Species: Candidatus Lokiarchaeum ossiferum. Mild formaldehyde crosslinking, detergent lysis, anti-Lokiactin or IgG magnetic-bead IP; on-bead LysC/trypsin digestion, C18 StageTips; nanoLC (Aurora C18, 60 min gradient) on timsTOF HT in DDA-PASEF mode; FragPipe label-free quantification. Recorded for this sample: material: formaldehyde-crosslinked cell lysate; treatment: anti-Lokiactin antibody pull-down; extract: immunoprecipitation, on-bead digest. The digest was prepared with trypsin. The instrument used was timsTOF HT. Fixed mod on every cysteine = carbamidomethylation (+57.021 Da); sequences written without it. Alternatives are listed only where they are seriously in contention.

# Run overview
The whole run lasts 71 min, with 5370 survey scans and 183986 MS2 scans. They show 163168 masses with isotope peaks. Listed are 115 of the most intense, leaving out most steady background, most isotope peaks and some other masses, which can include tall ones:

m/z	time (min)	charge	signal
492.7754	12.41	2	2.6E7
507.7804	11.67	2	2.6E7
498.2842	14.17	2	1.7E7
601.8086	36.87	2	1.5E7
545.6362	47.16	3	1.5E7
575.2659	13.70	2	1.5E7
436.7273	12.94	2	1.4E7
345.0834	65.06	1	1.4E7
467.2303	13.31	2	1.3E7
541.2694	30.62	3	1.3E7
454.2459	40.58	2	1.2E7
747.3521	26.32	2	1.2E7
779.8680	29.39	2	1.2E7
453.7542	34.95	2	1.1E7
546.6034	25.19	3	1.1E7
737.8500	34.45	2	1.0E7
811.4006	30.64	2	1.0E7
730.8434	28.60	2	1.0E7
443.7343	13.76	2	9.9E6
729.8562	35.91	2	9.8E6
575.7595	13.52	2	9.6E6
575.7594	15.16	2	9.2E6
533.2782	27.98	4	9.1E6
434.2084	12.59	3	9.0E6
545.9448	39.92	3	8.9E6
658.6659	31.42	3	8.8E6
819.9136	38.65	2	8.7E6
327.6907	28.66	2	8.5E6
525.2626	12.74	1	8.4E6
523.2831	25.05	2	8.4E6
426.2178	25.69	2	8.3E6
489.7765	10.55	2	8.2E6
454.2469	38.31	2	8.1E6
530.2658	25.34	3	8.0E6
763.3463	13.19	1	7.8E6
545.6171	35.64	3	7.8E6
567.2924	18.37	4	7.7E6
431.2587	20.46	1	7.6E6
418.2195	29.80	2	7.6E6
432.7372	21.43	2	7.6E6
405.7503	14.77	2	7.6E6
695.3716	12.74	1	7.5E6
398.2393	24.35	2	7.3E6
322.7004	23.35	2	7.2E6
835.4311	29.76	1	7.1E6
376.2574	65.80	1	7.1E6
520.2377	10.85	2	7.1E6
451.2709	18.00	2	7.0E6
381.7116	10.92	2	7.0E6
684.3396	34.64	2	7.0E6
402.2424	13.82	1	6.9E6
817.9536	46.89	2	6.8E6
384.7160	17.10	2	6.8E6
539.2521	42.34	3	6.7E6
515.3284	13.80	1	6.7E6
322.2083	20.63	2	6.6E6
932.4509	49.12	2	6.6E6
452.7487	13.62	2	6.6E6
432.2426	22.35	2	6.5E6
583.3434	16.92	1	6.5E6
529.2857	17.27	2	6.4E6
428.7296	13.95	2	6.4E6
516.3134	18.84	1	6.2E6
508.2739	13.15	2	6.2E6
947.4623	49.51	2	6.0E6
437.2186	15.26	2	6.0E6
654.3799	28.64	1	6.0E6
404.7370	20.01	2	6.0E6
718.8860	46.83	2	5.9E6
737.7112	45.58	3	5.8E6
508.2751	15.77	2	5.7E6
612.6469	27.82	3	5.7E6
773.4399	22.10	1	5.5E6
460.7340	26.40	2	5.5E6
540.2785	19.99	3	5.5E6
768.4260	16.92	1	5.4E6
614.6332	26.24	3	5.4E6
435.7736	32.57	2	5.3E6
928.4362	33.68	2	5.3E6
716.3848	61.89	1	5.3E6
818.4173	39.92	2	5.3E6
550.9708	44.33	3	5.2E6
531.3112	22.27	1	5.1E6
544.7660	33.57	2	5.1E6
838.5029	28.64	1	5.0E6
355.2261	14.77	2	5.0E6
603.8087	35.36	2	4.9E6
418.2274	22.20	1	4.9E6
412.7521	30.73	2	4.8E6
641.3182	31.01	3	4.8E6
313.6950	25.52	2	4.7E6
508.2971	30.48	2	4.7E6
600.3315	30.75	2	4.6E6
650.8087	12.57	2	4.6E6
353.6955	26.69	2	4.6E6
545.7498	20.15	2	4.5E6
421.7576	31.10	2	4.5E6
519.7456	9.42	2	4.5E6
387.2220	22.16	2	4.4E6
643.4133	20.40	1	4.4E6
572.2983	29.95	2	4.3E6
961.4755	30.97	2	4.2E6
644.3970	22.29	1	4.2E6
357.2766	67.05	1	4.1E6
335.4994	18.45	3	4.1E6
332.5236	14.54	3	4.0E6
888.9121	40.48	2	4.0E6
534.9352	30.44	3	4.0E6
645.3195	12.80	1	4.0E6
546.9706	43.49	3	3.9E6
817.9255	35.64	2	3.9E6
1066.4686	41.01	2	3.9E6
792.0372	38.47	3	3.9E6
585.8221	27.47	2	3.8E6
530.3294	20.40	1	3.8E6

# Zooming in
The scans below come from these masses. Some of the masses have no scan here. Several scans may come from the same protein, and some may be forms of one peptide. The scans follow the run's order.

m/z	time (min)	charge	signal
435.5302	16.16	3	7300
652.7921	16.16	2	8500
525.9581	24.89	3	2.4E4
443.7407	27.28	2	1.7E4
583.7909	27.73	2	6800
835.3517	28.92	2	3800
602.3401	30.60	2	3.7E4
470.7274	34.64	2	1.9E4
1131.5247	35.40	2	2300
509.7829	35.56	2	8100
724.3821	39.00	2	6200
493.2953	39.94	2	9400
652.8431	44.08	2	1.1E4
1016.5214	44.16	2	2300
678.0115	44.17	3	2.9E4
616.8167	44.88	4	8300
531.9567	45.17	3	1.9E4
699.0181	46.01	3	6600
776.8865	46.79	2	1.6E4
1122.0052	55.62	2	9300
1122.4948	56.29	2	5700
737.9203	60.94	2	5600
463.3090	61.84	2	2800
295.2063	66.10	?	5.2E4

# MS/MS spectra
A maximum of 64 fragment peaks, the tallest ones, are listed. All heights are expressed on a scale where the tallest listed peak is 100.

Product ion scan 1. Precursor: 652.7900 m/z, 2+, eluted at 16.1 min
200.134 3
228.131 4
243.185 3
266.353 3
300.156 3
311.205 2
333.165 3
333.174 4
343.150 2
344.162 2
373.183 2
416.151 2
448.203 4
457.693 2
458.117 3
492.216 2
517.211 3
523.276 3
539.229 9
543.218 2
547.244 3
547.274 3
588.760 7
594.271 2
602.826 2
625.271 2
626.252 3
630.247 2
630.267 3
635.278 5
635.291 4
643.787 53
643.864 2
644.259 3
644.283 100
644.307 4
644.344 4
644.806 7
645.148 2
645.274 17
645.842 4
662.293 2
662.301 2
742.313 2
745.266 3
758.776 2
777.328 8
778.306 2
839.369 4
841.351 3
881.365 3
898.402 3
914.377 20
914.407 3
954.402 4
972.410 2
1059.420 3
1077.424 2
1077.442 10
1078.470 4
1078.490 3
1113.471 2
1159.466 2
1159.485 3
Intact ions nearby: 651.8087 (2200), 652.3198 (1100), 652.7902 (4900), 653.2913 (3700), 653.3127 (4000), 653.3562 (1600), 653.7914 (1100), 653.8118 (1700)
Sequences that fit:
* QVYHDDVDGEK, confident, 99%
Source protein: VCBS repeat-containing protein (NEF87_004126, A0ABY6HWT4)
What each peak is: b2 at 228.131, y3 at 333.174, b3-18 at 373.183, y4 at 448.203, y8(2+) at 457.693, y9(2+) at 539.229, y5 at 547.274, y10(2+) at 588.760, b5-18 at 625.271, b5-17 at 626.252, precursor-18(2+) at 643.787, precursor-17(2+) at 644.283, y6-17 at 645.274, y6 at 662.301, y7 at 777.328, b7-18 at 839.369, y8 at 914.377, b8-18 at 954.402, b8 at 972.410, y9-18 at 1059.420, y9 at 1077.442, y10-17 at 1159.485

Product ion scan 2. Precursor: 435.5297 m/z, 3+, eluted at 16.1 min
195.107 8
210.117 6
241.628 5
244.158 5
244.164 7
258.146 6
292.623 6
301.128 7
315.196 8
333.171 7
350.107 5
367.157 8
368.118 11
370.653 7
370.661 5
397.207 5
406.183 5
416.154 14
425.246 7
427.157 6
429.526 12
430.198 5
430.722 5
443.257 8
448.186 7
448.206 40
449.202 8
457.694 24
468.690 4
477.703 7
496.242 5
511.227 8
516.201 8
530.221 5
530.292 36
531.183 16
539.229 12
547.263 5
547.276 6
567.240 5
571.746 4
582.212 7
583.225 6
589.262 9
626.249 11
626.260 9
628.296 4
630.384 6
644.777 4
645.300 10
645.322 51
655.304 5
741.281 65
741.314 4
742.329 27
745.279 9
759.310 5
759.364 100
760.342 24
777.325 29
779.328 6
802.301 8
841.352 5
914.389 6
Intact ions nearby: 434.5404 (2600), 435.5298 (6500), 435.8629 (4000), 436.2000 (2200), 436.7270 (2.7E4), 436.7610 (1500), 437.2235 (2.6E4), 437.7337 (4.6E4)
The same neutral mass as scan 1, in a different charge state and at about the same time. The peaks in common include that scan's y3, y4, y5, y7, y8, y8(2+) and y9(2+).
Sequences that fit:
* QVYHDDVDGEK, confident, 99%
Source protein: VCBS repeat-containing protein (NEF87_004126, A0ABY6HWT4)
What each peak is: y2-18 at 258.146, y3 at 333.171, int. HDD at 368.118, b6-18(2+) at 370.653, int. YHD at 416.154, precursor-18(3+) at 429.526, y4-18 at 430.198, y4 at 448.206, y8(2+) at 457.694, b8-18(2+) at 477.703, b4-17 at 511.227, y9-18(2+) at 530.221, int. YHDD at 531.183, y9(2+) at 539.229, y5 at 547.276, b5-17 at 626.260, b6-17 at 741.281, y7-18 at 759.310, y7 at 777.325, y8 at 914.389

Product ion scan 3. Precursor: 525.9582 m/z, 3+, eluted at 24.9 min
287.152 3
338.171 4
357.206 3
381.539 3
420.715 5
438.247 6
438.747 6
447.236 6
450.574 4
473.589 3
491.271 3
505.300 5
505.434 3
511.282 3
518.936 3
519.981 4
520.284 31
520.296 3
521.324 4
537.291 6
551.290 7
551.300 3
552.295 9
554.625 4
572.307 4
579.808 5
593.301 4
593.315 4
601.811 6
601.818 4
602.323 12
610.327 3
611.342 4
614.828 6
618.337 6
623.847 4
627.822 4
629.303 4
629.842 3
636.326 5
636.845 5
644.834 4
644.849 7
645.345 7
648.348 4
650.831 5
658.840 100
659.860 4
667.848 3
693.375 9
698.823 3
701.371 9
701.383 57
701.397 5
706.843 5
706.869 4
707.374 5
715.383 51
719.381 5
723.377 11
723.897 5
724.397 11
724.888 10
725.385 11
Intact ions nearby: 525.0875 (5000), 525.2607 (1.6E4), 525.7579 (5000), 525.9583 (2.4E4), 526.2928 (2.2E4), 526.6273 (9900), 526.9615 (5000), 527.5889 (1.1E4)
Sequences that fit:
* RIFSNTRPETNLK, confident, 99%
Source protein: VCBS repeat-containing protein (NEF87_004126, A0ABY6HWT4)
What each peak is: b7(2+) at 438.247, b7(2+)+i at 438.747, precursor-17(3+) at 520.284, b9(2+) at 551.290, b10-17(2+) at 593.301, b10(2+) at 601.818, b5 at 618.337, y11-18(2+) at 644.834, b11(2+) at 658.840, b6-18 at 701.371, y6 at 701.383, b12-17(2+) at 706.869, b12-17(2+)+i at 707.374, b12(2+) at 715.383, b6 at 719.381

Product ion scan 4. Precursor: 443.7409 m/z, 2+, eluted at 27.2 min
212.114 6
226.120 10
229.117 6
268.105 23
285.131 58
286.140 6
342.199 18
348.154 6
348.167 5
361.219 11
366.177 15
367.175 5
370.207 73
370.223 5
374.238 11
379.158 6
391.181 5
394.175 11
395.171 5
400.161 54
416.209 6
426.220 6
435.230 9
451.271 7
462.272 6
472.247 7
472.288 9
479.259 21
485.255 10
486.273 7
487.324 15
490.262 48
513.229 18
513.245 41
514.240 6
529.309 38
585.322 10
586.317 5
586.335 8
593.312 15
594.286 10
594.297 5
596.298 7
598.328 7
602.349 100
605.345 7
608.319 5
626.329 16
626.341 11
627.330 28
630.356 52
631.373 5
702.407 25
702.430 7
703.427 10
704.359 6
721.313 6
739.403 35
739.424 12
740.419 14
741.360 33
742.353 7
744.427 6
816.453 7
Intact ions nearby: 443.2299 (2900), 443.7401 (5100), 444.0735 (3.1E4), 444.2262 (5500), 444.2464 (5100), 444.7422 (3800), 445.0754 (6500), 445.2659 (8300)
Sequences that fit:
* FHDLLNK, confident, 98%
Source protein: Iron-sulfur flavoprotein (NEF87_004635, A0ABY6HY48)
What each peak is: int. DL at 229.117, b2 at 285.131, int. DLL at 342.199, int. HDL at 366.177, y6(2+) at 370.207, y3 at 374.238, b3 at 400.161, precursor-17(2+) at 435.230, int. HDLL at 479.259, y4 at 487.324, b4 at 513.245, y5-17 at 585.322, y5 at 602.349, b5-18 at 608.319, b5 at 626.329, y6 at 739.403

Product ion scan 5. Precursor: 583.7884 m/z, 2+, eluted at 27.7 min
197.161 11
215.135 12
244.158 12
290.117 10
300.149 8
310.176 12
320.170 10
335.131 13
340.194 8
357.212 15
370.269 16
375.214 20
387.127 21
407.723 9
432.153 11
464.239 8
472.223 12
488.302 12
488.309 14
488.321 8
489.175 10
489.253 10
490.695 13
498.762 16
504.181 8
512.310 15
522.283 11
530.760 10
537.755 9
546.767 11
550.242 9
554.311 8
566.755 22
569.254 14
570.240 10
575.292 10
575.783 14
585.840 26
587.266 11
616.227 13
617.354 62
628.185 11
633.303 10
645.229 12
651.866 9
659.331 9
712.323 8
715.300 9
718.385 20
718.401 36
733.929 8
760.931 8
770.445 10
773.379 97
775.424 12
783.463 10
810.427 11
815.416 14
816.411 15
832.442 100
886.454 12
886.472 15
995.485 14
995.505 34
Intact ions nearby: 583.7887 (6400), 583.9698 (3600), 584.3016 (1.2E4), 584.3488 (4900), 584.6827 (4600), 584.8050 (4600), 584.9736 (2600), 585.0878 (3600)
Sequences that fit:
* GNYNTEIEVK, confident, 99%
Source protein: Methyl-accepting chemotaxis protein (NEF87_001963, A0ABY6HQQ4)
What each peak is: b3 at 335.131, y3-18 at 357.212, y7-18(2+) at 407.723, b4-17 at 432.153, y4 at 488.309, y8-18(2+) at 489.253, y9-17(2+) at 546.767, y5 at 617.354, y6 at 718.401, y7-17 at 815.416, y7 at 832.442, y8 at 995.505

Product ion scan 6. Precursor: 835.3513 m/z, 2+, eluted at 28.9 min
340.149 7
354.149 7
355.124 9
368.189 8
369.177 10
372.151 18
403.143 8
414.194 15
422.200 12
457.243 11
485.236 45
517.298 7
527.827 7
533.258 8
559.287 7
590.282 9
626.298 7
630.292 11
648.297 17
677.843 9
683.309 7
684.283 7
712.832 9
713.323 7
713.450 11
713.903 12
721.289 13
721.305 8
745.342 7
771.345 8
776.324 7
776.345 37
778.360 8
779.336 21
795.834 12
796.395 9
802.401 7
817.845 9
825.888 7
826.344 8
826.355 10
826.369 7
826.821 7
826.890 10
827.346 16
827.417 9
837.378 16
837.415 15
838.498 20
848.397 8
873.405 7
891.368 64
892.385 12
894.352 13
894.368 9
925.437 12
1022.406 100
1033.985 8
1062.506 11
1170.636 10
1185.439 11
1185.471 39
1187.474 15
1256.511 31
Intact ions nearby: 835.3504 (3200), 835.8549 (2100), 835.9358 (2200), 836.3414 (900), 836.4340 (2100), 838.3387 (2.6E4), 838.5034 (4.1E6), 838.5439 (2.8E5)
Sequences that fit:
* LDGQAYMDGEEEANK, confident, 99%
Source protein: VCBS repeat-containing protein (NEF87_004126, A0ABY6HWT4)
What each peak is: int. DGQA at 372.151, b4 at 414.194, a5 at 457.243, b5 at 485.236, y5 at 590.282, b6-18 at 630.292, b6 at 648.297, y12-17(2+) at 684.283, y13(2+) at 721.305, y7 at 776.345, b7 at 779.336, precursor-18(2+) at 826.344, y8 at 891.368, b8 at 894.368, y9 at 1022.406, y10 at 1185.471, y11 at 1256.511

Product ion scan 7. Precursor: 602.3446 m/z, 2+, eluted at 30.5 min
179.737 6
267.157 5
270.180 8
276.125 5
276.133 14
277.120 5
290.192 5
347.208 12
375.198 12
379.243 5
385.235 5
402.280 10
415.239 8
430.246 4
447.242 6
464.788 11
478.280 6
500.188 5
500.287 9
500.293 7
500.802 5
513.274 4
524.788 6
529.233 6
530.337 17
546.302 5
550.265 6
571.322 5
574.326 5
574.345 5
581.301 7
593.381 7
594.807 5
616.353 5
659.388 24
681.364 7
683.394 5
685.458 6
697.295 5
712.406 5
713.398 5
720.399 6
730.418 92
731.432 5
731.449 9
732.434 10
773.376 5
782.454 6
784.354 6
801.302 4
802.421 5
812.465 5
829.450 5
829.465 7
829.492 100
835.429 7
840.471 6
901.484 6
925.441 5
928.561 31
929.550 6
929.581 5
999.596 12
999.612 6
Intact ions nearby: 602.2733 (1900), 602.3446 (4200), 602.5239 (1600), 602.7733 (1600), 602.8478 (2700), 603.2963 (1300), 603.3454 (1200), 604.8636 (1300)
Sequences that fit:
* GFAVVAEQVRK, confident, 99%
Source protein: Methyl-accepting chemotaxis protein (NEF87_001963, A0ABY6HQQ4)
What each peak is: int. AVV at 270.180, b3 at 276.133, a4 at 347.208, b4 at 375.198, y3 at 402.280, y8(2+) at 464.788, y9(2+) at 500.293, y4 at 530.337, y5 at 659.388, y6-18 at 712.406, y6-17 at 713.398, y6 at 730.418, b8 at 802.421, y7-17 at 812.465, y7 at 829.492, b9 at 901.484, y8 at 928.561, y9 at 999.596

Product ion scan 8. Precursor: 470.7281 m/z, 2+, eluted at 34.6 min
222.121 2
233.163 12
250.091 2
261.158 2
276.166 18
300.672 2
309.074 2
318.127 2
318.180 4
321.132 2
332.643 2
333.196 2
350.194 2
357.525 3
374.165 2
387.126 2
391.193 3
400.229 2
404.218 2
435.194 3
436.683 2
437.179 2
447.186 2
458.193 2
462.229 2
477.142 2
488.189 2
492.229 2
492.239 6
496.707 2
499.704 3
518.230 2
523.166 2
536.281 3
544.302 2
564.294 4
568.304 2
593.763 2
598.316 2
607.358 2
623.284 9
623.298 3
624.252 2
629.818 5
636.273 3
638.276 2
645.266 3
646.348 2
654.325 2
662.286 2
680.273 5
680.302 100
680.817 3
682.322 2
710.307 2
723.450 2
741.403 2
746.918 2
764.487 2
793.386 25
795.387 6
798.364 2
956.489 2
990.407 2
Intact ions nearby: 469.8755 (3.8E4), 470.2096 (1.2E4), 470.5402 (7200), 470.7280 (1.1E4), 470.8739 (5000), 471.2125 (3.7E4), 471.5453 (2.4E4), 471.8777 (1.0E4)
Sequences that fit:
* FLGMTDTR, confident, 99%
Source protein: VCBS repeat-containing protein (NEF87_004126, A0ABY6HWT4)
What each peak is: a2 at 233.163, b2 at 261.158, y2 at 276.166, int. TDT at 318.127, b3 at 318.180, y3-17 at 374.165, y3 at 391.193, y4 at 492.239, y5 at 623.284, y6-18 at 662.286, y6 at 680.302, y7 at 793.386

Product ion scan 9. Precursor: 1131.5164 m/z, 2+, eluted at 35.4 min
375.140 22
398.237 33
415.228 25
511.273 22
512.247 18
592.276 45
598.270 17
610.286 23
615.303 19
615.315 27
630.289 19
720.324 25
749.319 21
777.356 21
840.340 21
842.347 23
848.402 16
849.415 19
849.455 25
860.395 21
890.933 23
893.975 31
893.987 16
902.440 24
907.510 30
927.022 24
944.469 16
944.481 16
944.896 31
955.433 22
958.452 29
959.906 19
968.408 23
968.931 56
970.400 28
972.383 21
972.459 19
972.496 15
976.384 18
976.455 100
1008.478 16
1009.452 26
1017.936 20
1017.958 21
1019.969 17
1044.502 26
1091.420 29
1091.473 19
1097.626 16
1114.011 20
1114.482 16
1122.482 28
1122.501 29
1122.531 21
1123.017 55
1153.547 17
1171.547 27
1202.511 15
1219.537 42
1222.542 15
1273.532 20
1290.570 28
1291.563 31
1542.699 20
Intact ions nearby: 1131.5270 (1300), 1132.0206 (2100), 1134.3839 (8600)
Sequences that fit:
* NIVSNSDELAQDGAAGQDMAQK, confident, 99%
Source protein: Methyl-accepting chemotaxis protein (NEF87_001963, A0ABY6HQQ4)
What each peak is: y5 at 592.276, b6 at 615.315, y6 at 720.324, y7 at 777.356, b8-17 at 842.347, y8 at 848.402, a9 at 944.469, b9-17 at 955.433, y10-18 at 958.452, y19-17(2+) at 959.906, y19(2+) at 968.408, b9 at 972.459, y10 at 976.455, y20-17(2+) at 1009.452, y20(2+) at 1017.958, y11 at 1091.473, precursor-18(2+) at 1122.501, precursor-17(2+) at 1123.017, b11-18 at 1153.547, b11 at 1171.547, y12-17 at 1202.511, y12 at 1219.537, y13-17 at 1273.532, y13 at 1290.570, y13+i at 1291.563, b16 at 1542.699

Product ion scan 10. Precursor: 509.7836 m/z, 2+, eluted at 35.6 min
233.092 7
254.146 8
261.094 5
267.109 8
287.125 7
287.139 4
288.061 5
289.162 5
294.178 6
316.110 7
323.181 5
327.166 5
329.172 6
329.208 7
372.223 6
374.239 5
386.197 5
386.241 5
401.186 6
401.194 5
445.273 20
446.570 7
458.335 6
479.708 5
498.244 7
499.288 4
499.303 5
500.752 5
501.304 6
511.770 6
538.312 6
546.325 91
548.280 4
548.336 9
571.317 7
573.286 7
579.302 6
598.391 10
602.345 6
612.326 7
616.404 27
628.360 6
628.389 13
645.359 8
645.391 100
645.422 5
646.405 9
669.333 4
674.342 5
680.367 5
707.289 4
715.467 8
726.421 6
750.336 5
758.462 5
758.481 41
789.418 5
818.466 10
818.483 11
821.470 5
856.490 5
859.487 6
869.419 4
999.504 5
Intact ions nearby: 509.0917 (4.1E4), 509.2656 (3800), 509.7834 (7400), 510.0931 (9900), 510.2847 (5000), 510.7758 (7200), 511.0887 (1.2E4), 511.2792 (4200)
Sequences that fit:
* EMIVTANLK, confident, 99%
Source protein: VCBS repeat-containing protein (NEF87_004126, A0ABY6HWT4)
What each peak is: a2 at 233.092, b2 at 261.094, y3 at 374.239, y4 at 445.273, y5 at 546.325, y6-17 at 628.360, y6 at 645.391, y7 at 758.481

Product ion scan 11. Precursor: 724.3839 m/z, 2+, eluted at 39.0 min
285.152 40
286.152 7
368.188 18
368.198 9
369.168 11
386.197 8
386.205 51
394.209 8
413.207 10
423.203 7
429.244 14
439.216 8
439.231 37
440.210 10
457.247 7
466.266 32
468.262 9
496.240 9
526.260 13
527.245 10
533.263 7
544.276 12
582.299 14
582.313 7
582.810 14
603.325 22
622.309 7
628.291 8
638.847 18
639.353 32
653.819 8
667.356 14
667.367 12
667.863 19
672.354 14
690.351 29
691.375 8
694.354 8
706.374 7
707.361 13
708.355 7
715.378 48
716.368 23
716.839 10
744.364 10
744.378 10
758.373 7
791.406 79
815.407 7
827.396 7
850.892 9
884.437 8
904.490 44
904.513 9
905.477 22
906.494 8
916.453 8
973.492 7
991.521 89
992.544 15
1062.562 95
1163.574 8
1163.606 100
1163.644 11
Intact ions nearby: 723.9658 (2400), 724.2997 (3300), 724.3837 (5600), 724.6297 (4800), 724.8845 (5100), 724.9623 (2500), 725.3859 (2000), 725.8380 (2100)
Sequences that fit:
* NGLTASLTSHFATK, confident, 99%
Source protein: Iron-sulfur flavoprotein (NEF87_004635, A0ABY6HY48)
What each peak is: b3 at 285.152, b4-18 at 368.188, b4 at 386.205, a5 at 429.244, b5-18 at 439.231, b5-17 at 440.210, b5 at 457.247, y4 at 466.266, b6-18 at 526.260, b6-17 at 527.245, b6 at 544.276, y11(2+) at 582.313, y5 at 603.325, y12(2+) at 638.847, b7-18 at 639.353, y13(2+) at 667.356, y13(2+)+i at 667.863, y6-18 at 672.354, y6 at 690.351, precursor-18(2+) at 715.378, y7 at 791.406, y8 at 904.490, y9-18 at 973.492, y9 at 991.521, y10 at 1062.562, y11 at 1163.606

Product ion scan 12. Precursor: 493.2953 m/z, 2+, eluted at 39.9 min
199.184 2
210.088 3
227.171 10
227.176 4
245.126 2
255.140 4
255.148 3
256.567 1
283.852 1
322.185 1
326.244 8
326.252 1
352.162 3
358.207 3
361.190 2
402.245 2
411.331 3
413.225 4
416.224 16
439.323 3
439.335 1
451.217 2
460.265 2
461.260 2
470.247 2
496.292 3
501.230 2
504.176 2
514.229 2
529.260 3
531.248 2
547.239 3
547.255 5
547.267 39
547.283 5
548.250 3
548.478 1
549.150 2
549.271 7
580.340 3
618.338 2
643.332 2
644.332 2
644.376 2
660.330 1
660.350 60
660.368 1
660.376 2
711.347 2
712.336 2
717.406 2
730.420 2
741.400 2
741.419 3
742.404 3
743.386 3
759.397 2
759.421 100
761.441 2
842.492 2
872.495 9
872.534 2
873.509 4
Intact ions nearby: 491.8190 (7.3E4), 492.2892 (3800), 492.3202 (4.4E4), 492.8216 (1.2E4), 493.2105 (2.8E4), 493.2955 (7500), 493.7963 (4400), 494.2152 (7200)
Sequences that fit:
* IIVIMGSPR, confident, 99%
Source protein: Iron-sulfur flavoprotein (NEF87_004635, A0ABY6HY48)
What each peak is: a2 at 199.184, b2 at 227.176, y2-17 at 255.148, b3 at 326.244, a4 at 411.331, y4 at 416.224, b4 at 439.323, y5-18 at 529.260, y5 at 547.267, y6-17 at 643.332, y6 at 660.350, y7-18 at 741.400, y7-17 at 742.404, y7 at 759.421, y8 at 872.495

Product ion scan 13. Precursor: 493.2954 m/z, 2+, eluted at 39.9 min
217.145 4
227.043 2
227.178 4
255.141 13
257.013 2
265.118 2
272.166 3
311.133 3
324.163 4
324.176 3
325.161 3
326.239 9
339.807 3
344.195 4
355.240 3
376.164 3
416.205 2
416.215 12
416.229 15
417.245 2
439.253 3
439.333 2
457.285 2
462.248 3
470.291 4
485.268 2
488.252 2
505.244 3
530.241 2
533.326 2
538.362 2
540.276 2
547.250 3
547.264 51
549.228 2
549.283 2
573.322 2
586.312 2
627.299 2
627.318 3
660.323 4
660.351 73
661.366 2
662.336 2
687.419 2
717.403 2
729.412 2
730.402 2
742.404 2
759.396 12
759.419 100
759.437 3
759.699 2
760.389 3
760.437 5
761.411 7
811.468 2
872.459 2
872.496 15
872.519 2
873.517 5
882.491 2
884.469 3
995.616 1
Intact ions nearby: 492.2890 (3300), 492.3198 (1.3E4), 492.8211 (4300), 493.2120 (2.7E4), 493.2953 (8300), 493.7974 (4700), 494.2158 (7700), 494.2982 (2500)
Same precursor as scan 12 and at about the same time. Shared peaks include that scan's b2, b3, b4, y4, y5, y6, y7 and y8.
Sequences that fit:
* IIVIMGSPR, confident, 99%
Source protein: Iron-sulfur flavoprotein (NEF87_004635, A0ABY6HY48)
What each peak is: b2 at 227.178, y2-17 at 255.141, y2 at 272.166, b3 at 326.239, y4 at 416.229, b4 at 439.333, int. IVIM at 457.285, y5-17 at 530.241, y5 at 547.264, y6 at 660.351, y7-17 at 742.404, y7 at 759.419, b8 at 811.468, y8 at 872.496

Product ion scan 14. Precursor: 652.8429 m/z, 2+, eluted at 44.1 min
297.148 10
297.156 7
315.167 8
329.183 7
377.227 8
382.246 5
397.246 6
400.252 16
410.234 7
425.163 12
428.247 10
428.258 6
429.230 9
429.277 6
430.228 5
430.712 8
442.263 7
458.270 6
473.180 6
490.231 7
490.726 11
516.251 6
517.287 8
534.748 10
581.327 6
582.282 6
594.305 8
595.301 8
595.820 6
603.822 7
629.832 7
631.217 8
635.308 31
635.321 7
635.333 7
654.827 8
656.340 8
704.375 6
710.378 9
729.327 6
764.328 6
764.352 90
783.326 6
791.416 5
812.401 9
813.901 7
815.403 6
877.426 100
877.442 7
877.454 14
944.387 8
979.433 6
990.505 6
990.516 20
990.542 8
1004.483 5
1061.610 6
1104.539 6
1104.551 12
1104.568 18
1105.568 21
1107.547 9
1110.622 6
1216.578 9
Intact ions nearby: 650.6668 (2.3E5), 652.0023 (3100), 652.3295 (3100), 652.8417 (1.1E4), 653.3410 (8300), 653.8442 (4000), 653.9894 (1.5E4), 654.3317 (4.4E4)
Sequences that fit:
* VTNLLEEEMVK, confident, 99%
Source protein: VCBS repeat-containing protein (NEF87_004126, A0ABY6HWT4)
What each peak is: b3-18 at 297.156, b3 at 315.167, int. TNL at 329.183, y3 at 377.227, b4-18 at 410.234, b4 at 428.247, y7-17(2+) at 430.712, y10-18(2+) at 594.305, y5 at 635.308, y6 at 764.352, y7 at 877.426, y8 at 990.516, y9 at 1104.568, y9+i at 1105.568

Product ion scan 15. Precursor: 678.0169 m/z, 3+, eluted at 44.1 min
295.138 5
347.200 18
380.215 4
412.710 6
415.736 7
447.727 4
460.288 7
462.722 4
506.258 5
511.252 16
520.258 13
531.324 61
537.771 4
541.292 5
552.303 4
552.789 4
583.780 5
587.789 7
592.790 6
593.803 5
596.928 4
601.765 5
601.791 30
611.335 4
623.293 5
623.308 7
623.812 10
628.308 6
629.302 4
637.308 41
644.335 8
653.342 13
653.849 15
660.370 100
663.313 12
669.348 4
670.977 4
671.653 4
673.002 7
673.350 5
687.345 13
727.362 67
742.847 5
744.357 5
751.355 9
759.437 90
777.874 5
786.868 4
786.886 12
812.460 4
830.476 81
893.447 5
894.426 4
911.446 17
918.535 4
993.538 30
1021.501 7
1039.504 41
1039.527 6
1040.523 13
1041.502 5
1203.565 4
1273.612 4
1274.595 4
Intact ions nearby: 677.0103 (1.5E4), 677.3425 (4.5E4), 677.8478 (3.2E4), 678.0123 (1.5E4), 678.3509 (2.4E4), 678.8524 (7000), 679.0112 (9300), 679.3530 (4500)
Sequences that fit:
* KPSDLGEPSQYAVEALATR, confident, 99%
Source protein: Iron-sulfur flavoprotein (NEF87_004635, A0ABY6HY48)
What each peak is: y3 at 347.200, y7(2+) at 380.215, b8(2+) at 412.710, y8(2+) at 415.736, y4 at 460.288, b10-18(2+) at 511.252, b10(2+) at 520.258, y5 at 531.324, b5 at 541.292, y10-18(2+) at 552.303, y10-17(2+) at 552.789, b11-18(2+) at 592.790, b11(2+) at 601.791, b12-18(2+) at 628.308, b12(2+) at 637.308, y12-18(2+) at 644.335, y12(2+) at 653.342, y12(2+)+i at 653.849, y6 at 660.370, b7 at 727.362, b14-17(2+) at 742.847, b14(2+) at 751.355, y7 at 759.437, b15-18(2+) at 777.874, b15(2+) at 786.886, y8-18 at 812.460, y8 at 830.476, b9-18 at 893.447, b9-17 at 894.426, b9 at 911.446, y9 at 993.538, b10-18 at 1021.501, b10 at 1039.504, b12 at 1273.612

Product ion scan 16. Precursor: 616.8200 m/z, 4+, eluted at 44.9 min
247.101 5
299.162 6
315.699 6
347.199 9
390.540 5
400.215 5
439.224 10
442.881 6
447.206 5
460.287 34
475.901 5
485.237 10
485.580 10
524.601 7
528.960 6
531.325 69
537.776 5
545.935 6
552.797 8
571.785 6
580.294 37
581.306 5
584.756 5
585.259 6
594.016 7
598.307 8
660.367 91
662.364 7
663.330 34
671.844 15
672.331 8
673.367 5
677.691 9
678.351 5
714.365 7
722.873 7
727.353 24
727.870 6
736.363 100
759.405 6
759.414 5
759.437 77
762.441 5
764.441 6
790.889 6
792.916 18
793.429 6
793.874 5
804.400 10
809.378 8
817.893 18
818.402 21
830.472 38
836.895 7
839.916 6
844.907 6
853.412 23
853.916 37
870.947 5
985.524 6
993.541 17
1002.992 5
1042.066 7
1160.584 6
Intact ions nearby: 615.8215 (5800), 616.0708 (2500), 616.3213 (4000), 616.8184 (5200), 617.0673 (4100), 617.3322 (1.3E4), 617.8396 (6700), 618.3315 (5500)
Compared with scan 15, this peptide measures about 432.22 Da heavier. Shared peaks include that scan's y4, y5, y6, y7, y8 and y9. Moved by the same mass, divided by the ion's charge: scan 15's b10(2+) to 736.363 (b13(2+) here), b11(2+) to 817.893 (b14(2+) here), b12(2+) to 853.412 (b15(2+) here), b15(2+) to 1002.992 (b18(2+) here).
Sequences that fit:
* EFRKPSDLGEPSQYAVEALATR, fairly confident, 90%
Source protein: Iron-sulfur flavoprotein (NEF87_004635, A0ABY6HY48)
What each peak is: y4 at 460.287, y5 at 531.325, b10(2+) at 580.294, y6 at 660.367, b12-18(2+) at 663.330, b12(2+) at 672.331, b13-18(2+) at 727.353, b13(2+) at 736.363, y7 at 759.437, b14-17(2+) at 809.378, b14(2+) at 817.893, b14(2+)+i at 818.402, y8 at 830.472, b15-17(2+) at 844.907, b15(2+) at 853.412, b15(2+)+i at 853.916, y9 at 993.541, b18(2+) at 1002.992

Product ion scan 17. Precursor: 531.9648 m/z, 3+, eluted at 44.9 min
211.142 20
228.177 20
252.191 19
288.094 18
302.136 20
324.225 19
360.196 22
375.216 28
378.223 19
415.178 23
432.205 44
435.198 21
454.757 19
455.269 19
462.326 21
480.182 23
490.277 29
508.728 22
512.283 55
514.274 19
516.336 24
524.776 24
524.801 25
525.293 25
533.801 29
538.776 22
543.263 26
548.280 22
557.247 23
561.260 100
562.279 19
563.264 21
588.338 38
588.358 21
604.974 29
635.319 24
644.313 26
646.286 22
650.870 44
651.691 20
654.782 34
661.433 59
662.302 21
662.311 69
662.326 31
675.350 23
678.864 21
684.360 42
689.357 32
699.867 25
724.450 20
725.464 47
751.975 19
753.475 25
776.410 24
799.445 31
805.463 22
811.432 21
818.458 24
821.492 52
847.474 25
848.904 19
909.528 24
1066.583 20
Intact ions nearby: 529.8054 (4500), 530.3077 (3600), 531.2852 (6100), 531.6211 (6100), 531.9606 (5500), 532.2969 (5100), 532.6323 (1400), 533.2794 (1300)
Sequences that fit:
* LLVDSSASPLVHLDK, confident, 99%
Source protein: Methyl-accepting chemotaxis protein (NEF87_001963, A0ABY6HQQ4)
What each peak is: y8(2+) at 454.757, y9(2+) at 490.277, y4 at 512.283, y10-18(2+) at 524.801, y10-17(2+) at 525.293, y10(2+) at 533.801, y13-18(2+) at 675.350, y13(2+) at 684.360, y6 at 724.450, y7 at 821.492, y10 at 1066.583

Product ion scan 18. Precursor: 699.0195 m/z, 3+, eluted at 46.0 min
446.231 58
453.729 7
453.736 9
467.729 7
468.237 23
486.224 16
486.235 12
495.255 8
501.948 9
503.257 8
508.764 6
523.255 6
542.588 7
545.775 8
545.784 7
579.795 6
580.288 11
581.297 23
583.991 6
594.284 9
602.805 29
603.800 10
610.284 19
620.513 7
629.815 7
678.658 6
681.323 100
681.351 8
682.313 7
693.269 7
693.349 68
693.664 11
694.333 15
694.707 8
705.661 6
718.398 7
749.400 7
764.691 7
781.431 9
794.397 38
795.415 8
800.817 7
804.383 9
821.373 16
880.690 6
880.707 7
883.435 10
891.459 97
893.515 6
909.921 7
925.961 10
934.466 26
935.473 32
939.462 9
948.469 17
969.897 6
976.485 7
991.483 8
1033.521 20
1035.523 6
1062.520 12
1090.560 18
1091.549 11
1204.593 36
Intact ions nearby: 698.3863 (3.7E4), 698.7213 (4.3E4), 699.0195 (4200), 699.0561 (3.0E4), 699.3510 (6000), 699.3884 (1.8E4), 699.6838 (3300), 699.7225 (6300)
Sequences that fit:
* SLEGRYDLVGNPIADSNFK, confident, 99%
Source protein: VCBS repeat-containing protein (NEF87_004126, A0ABY6HWT4)
What each peak is: y8(2+) at 446.231, b8(2+) at 467.729, y4 at 495.255, y9(2+) at 503.257, b9-17(2+) at 508.764, y10-17(2+) at 523.255, b10(2+) at 545.784, y11(2+) at 581.297, b11-17(2+) at 594.284, b11(2+) at 602.805, y5 at 610.284, y6 at 681.323, precursor-17(3+) at 693.349, y7 at 794.397, b7 at 821.373, y16(2+) at 883.435, y8 at 891.459, b8 at 934.466, y17-17(2+) at 939.462, b9 at 1033.521, y10 at 1062.520, b10 at 1090.560, b11 at 1204.593

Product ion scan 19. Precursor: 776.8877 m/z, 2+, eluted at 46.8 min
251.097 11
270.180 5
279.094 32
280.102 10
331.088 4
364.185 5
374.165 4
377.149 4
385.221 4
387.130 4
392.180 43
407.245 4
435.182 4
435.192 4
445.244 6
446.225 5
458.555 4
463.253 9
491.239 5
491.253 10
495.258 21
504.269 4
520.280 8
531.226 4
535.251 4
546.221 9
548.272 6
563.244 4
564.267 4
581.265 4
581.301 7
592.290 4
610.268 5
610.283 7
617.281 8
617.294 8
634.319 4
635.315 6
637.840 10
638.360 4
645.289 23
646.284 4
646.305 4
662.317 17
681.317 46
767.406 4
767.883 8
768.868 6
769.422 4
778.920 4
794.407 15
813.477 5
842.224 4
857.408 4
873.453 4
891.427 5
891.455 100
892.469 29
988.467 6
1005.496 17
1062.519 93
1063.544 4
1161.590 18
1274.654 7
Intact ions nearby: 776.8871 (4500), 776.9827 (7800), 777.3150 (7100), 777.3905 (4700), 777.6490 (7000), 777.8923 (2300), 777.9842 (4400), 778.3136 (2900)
Relative to scan 18, this peptide measures about 542.28 Da lighter. Shared peaks include that scan's y4, y5, y6, y7, y8, y8(2+), y10 and y11(2+). Shifted by that mass: scan 18's b7 to 279.094 (b2 here), b8 to 392.180 (b3 here), b9 to 491.253 (b4 here), b10 to 548.272 (b5 here), b11 to 662.317 (b6 here).
Sequences that fit:
* YDLVGNPIADSNFK, confident, 99%
Source protein: VCBS repeat-containing protein (NEF87_004126, A0ABY6HWT4)
What each peak is: int. LVG at 270.180, b2 at 279.094, a3 at 364.185, b3-18 at 374.165, b3 at 392.180, y8(2+) at 446.225, a4 at 463.253, b4 at 491.253, y4 at 495.258, a5 at 520.280, b5 at 548.272, y11(2+) at 581.301, y5 at 610.283, a6 at 634.319, y12(2+) at 637.840, b6-17 at 645.289, b6 at 662.317, y6 at 681.317, precursor-18(2+) at 767.883, y7 at 794.407, y8-18 at 873.453, y8 at 891.455, y9-17 at 988.467, y9 at 1005.496, y10 at 1062.519, y11 at 1161.590, y12 at 1274.654

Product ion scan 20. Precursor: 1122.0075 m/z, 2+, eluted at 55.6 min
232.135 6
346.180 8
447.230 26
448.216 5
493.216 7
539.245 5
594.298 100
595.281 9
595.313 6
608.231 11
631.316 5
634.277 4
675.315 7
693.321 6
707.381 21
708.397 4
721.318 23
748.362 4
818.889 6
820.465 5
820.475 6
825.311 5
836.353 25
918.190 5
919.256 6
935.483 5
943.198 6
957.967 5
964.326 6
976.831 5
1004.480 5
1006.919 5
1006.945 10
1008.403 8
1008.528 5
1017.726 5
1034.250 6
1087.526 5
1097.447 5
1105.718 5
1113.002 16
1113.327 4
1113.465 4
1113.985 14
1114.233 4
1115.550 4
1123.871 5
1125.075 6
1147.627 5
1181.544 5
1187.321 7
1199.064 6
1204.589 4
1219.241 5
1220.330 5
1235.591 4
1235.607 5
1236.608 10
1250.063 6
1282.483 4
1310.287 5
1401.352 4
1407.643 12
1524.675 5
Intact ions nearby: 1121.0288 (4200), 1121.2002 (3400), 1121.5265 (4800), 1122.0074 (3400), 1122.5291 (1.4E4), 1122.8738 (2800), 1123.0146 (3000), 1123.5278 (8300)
Sequences that fit:
* MVFDDIDGDGDQDLIFTNGR, confident, 99%
Source protein: VCBS repeat-containing protein (NEF87_004126, A0ABY6HWT4)
What each peak is: y3 at 346.180, y4 at 447.230, b4 at 493.216, y5 at 594.298, b5 at 608.231, a6 at 693.321, y6 at 707.381, b6 at 721.318, y7 at 820.465, b7 at 836.353, y8 at 935.483, y18(2+) at 1006.945, b9 at 1008.403, precursor-18(2+) at 1113.002, precursor-17(2+) at 1113.465, y11 at 1235.607, y13 at 1407.643

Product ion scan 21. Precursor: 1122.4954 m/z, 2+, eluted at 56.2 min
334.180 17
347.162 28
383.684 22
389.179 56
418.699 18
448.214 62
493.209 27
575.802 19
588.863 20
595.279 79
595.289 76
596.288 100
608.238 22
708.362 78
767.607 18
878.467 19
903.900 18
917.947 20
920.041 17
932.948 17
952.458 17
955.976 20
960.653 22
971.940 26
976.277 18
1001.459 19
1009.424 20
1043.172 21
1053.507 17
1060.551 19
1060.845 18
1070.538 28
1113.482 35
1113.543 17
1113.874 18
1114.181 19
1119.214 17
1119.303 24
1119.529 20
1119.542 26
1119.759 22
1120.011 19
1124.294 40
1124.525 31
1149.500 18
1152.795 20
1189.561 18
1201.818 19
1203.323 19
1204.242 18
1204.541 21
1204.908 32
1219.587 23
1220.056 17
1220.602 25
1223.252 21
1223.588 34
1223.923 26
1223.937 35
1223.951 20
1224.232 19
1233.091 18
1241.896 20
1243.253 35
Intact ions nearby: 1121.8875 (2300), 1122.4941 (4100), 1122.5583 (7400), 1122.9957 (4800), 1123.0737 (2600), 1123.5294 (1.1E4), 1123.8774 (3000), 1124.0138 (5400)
Relative to scan 20, this peptide measures about 0.98 Da heavier. Shared peaks include that scan's b4 and b5. Shifted by that mass: that scan's y3 to 347.162, y4 to 448.214, y5 to 595.279, y6 to 708.362.
Sequences that fit:
* MVFDDIDGDGDQDLIFTN[Deamidated]GR, leaning, 65%
* anything else, doubtful, 35%
Source protein: VCBS repeat-containing protein (NEF87_004126, A0ABY6HWT4), if the peptide is right
What each peak is: y3 at 347.162, y4 at 448.214, b4 at 493.209, y5 at 595.279, b5 at 608.238, y6 at 708.362, precursor-18(2+) at 1113.482

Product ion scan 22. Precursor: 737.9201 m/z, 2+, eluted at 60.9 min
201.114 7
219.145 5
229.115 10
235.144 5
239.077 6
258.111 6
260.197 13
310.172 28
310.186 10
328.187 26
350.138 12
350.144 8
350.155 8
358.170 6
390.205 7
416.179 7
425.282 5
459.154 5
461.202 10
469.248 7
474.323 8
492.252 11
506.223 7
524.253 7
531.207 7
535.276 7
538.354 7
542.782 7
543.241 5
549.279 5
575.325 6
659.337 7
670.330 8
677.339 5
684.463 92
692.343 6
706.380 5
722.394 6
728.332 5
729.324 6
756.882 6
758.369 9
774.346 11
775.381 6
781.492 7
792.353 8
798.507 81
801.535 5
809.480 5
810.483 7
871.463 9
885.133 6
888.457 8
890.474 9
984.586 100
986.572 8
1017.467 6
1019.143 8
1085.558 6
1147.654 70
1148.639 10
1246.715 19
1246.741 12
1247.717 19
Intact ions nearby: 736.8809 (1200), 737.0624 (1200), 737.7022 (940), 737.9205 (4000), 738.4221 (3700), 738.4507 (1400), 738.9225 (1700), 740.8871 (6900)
Sequences that fit:
* EVVYWNPITIIK, confident, 99%
Source protein: VCBS repeat-containing protein (NEF87_004126, A0ABY6HWT4)
What each peak is: b2 at 229.115, y2 at 260.197, b3-18 at 310.172, b3 at 328.187, y4 at 474.323, b5 at 677.339, y6 at 684.463, b6-17 at 774.346, y7-17 at 781.492, y7 at 798.507, y8 at 984.586, y9 at 1147.654, y10 at 1246.715, y10+i at 1247.717

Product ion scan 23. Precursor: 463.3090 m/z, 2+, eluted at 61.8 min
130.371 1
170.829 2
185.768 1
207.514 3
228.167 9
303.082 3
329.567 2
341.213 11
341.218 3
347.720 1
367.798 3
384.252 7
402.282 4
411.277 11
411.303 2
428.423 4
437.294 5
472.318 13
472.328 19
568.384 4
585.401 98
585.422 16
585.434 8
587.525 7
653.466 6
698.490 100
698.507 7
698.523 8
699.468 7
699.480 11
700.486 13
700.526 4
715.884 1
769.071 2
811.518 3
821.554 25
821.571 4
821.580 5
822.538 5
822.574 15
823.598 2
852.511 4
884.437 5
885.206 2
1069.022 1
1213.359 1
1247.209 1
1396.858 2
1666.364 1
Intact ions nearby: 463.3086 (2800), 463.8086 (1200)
Sequences that fit:
* INLILIAR, doubtful, 30%
* anything else, leaning, 70%
Source protein: SDR family oxidoreductase (NEF87_004927, A0ABY6I0J5), if the peptide is right
What each peak is: b3 at 341.218, y4 at 472.328, y5-17 at 568.384, y5 at 585.401, y6 at 698.490

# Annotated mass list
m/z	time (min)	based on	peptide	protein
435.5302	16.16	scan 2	QVYHDDVDGEK	VCBS repeat-containing protein (A0ABY6HWT4)
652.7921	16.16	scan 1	QVYHDDVDGEK	VCBS repeat-containing protein (A0ABY6HWT4)
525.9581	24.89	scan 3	RIFSNTRPETNLK	VCBS repeat-containing protein (A0ABY6HWT4)
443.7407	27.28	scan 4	FHDLLNK	Iron-sulfur flavoprotein (A0ABY6HY48)
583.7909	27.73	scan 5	GNYNTEIEVK	Methyl-accepting chemotaxis protein (A0ABY6HQQ4)
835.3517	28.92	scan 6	LDGQAYMDGEEEANK	VCBS repeat-containing protein (A0ABY6HWT4)
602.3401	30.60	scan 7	GFAVVAEQVRK	Methyl-accepting chemotaxis protein (A0ABY6HQQ4)
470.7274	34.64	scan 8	FLGMTDTR	VCBS repeat-containing protein (A0ABY6HWT4)
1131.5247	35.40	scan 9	NIVSNSDELAQDGAAGQDMAQK	Methyl-accepting chemotaxis protein (A0ABY6HQQ4)
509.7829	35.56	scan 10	EMIVTANLK	VCBS repeat-containing protein (A0ABY6HWT4)
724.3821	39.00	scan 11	NGLTASLTSHFATK	Iron-sulfur flavoprotein (A0ABY6HY48)
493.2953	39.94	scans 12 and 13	IIVIMGSPR	Iron-sulfur flavoprotein (A0ABY6HY48)
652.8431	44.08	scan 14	VTNLLEEEMVK	VCBS repeat-containing protein (A0ABY6HWT4)
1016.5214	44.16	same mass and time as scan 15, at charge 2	KPSDLGEPSQYAVEALATR	Iron-sulfur flavoprotein (A0ABY6HY48)
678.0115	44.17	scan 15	KPSDLGEPSQYAVEALATR	Iron-sulfur flavoprotein (A0ABY6HY48)
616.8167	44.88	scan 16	EFRKPSDLGEPSQYAVEALATR	Iron-sulfur flavoprotein (A0ABY6HY48)
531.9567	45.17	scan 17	LLVDSSASPLVHLDK	Methyl-accepting chemotaxis protein (A0ABY6HQQ4)
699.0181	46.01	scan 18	SLEGRYDLVGNPIADSNFK	VCBS repeat-containing protein (A0ABY6HWT4)
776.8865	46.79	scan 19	YDLVGNPIADSNFK	VCBS repeat-containing protein (A0ABY6HWT4)
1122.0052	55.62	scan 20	MVFDDIDGDGDQDLIFTNGR	VCBS repeat-containing protein (A0ABY6HWT4)
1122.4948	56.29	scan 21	MVFDDIDGDGDQDLIFTN[Deamidated]GR (uncertain)	VCBS repeat-containing protein (A0ABY6HWT4), if the peptide is right
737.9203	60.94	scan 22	EVVYWNPITIIK	VCBS repeat-containing protein (A0ABY6HWT4)
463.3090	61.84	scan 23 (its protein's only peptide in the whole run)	INLILIAR (only a guess)	SDR family oxidoreductase (A0ABY6I0J5), if the peptide is right (rests on one peptide)
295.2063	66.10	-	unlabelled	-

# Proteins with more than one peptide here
- Scans 1, 2, 3, 6, 8, 10, 14, 18, 19, 20 and 22: 10 peptides of VCBS repeat-containing protein (NEF87_004126, A0ABY6HWT4). These scans cover residues 58-68, 253-263, 577-591, 808-827, 907-927, 1112-1120, 1209-1227 and 1283-1294 of its 2629 residues. Scan 21 may belong here too.
- Scans 4, 11, 12, 13, 15 and 16: 5 peptides of Iron-sulfur flavoprotein (NEF87_004635, A0ABY6HY48). These scans cover residues 5-13, 15-28 and 186-214 of its 214 residues.
- Scans 5, 7, 9 and 17: 4 peptides of Methyl-accepting chemotaxis protein (NEF87_001963, A0ABY6HQQ4). These scans cover residues 362-371, 399-413, 576-597 and 667-677 of its 815 residues.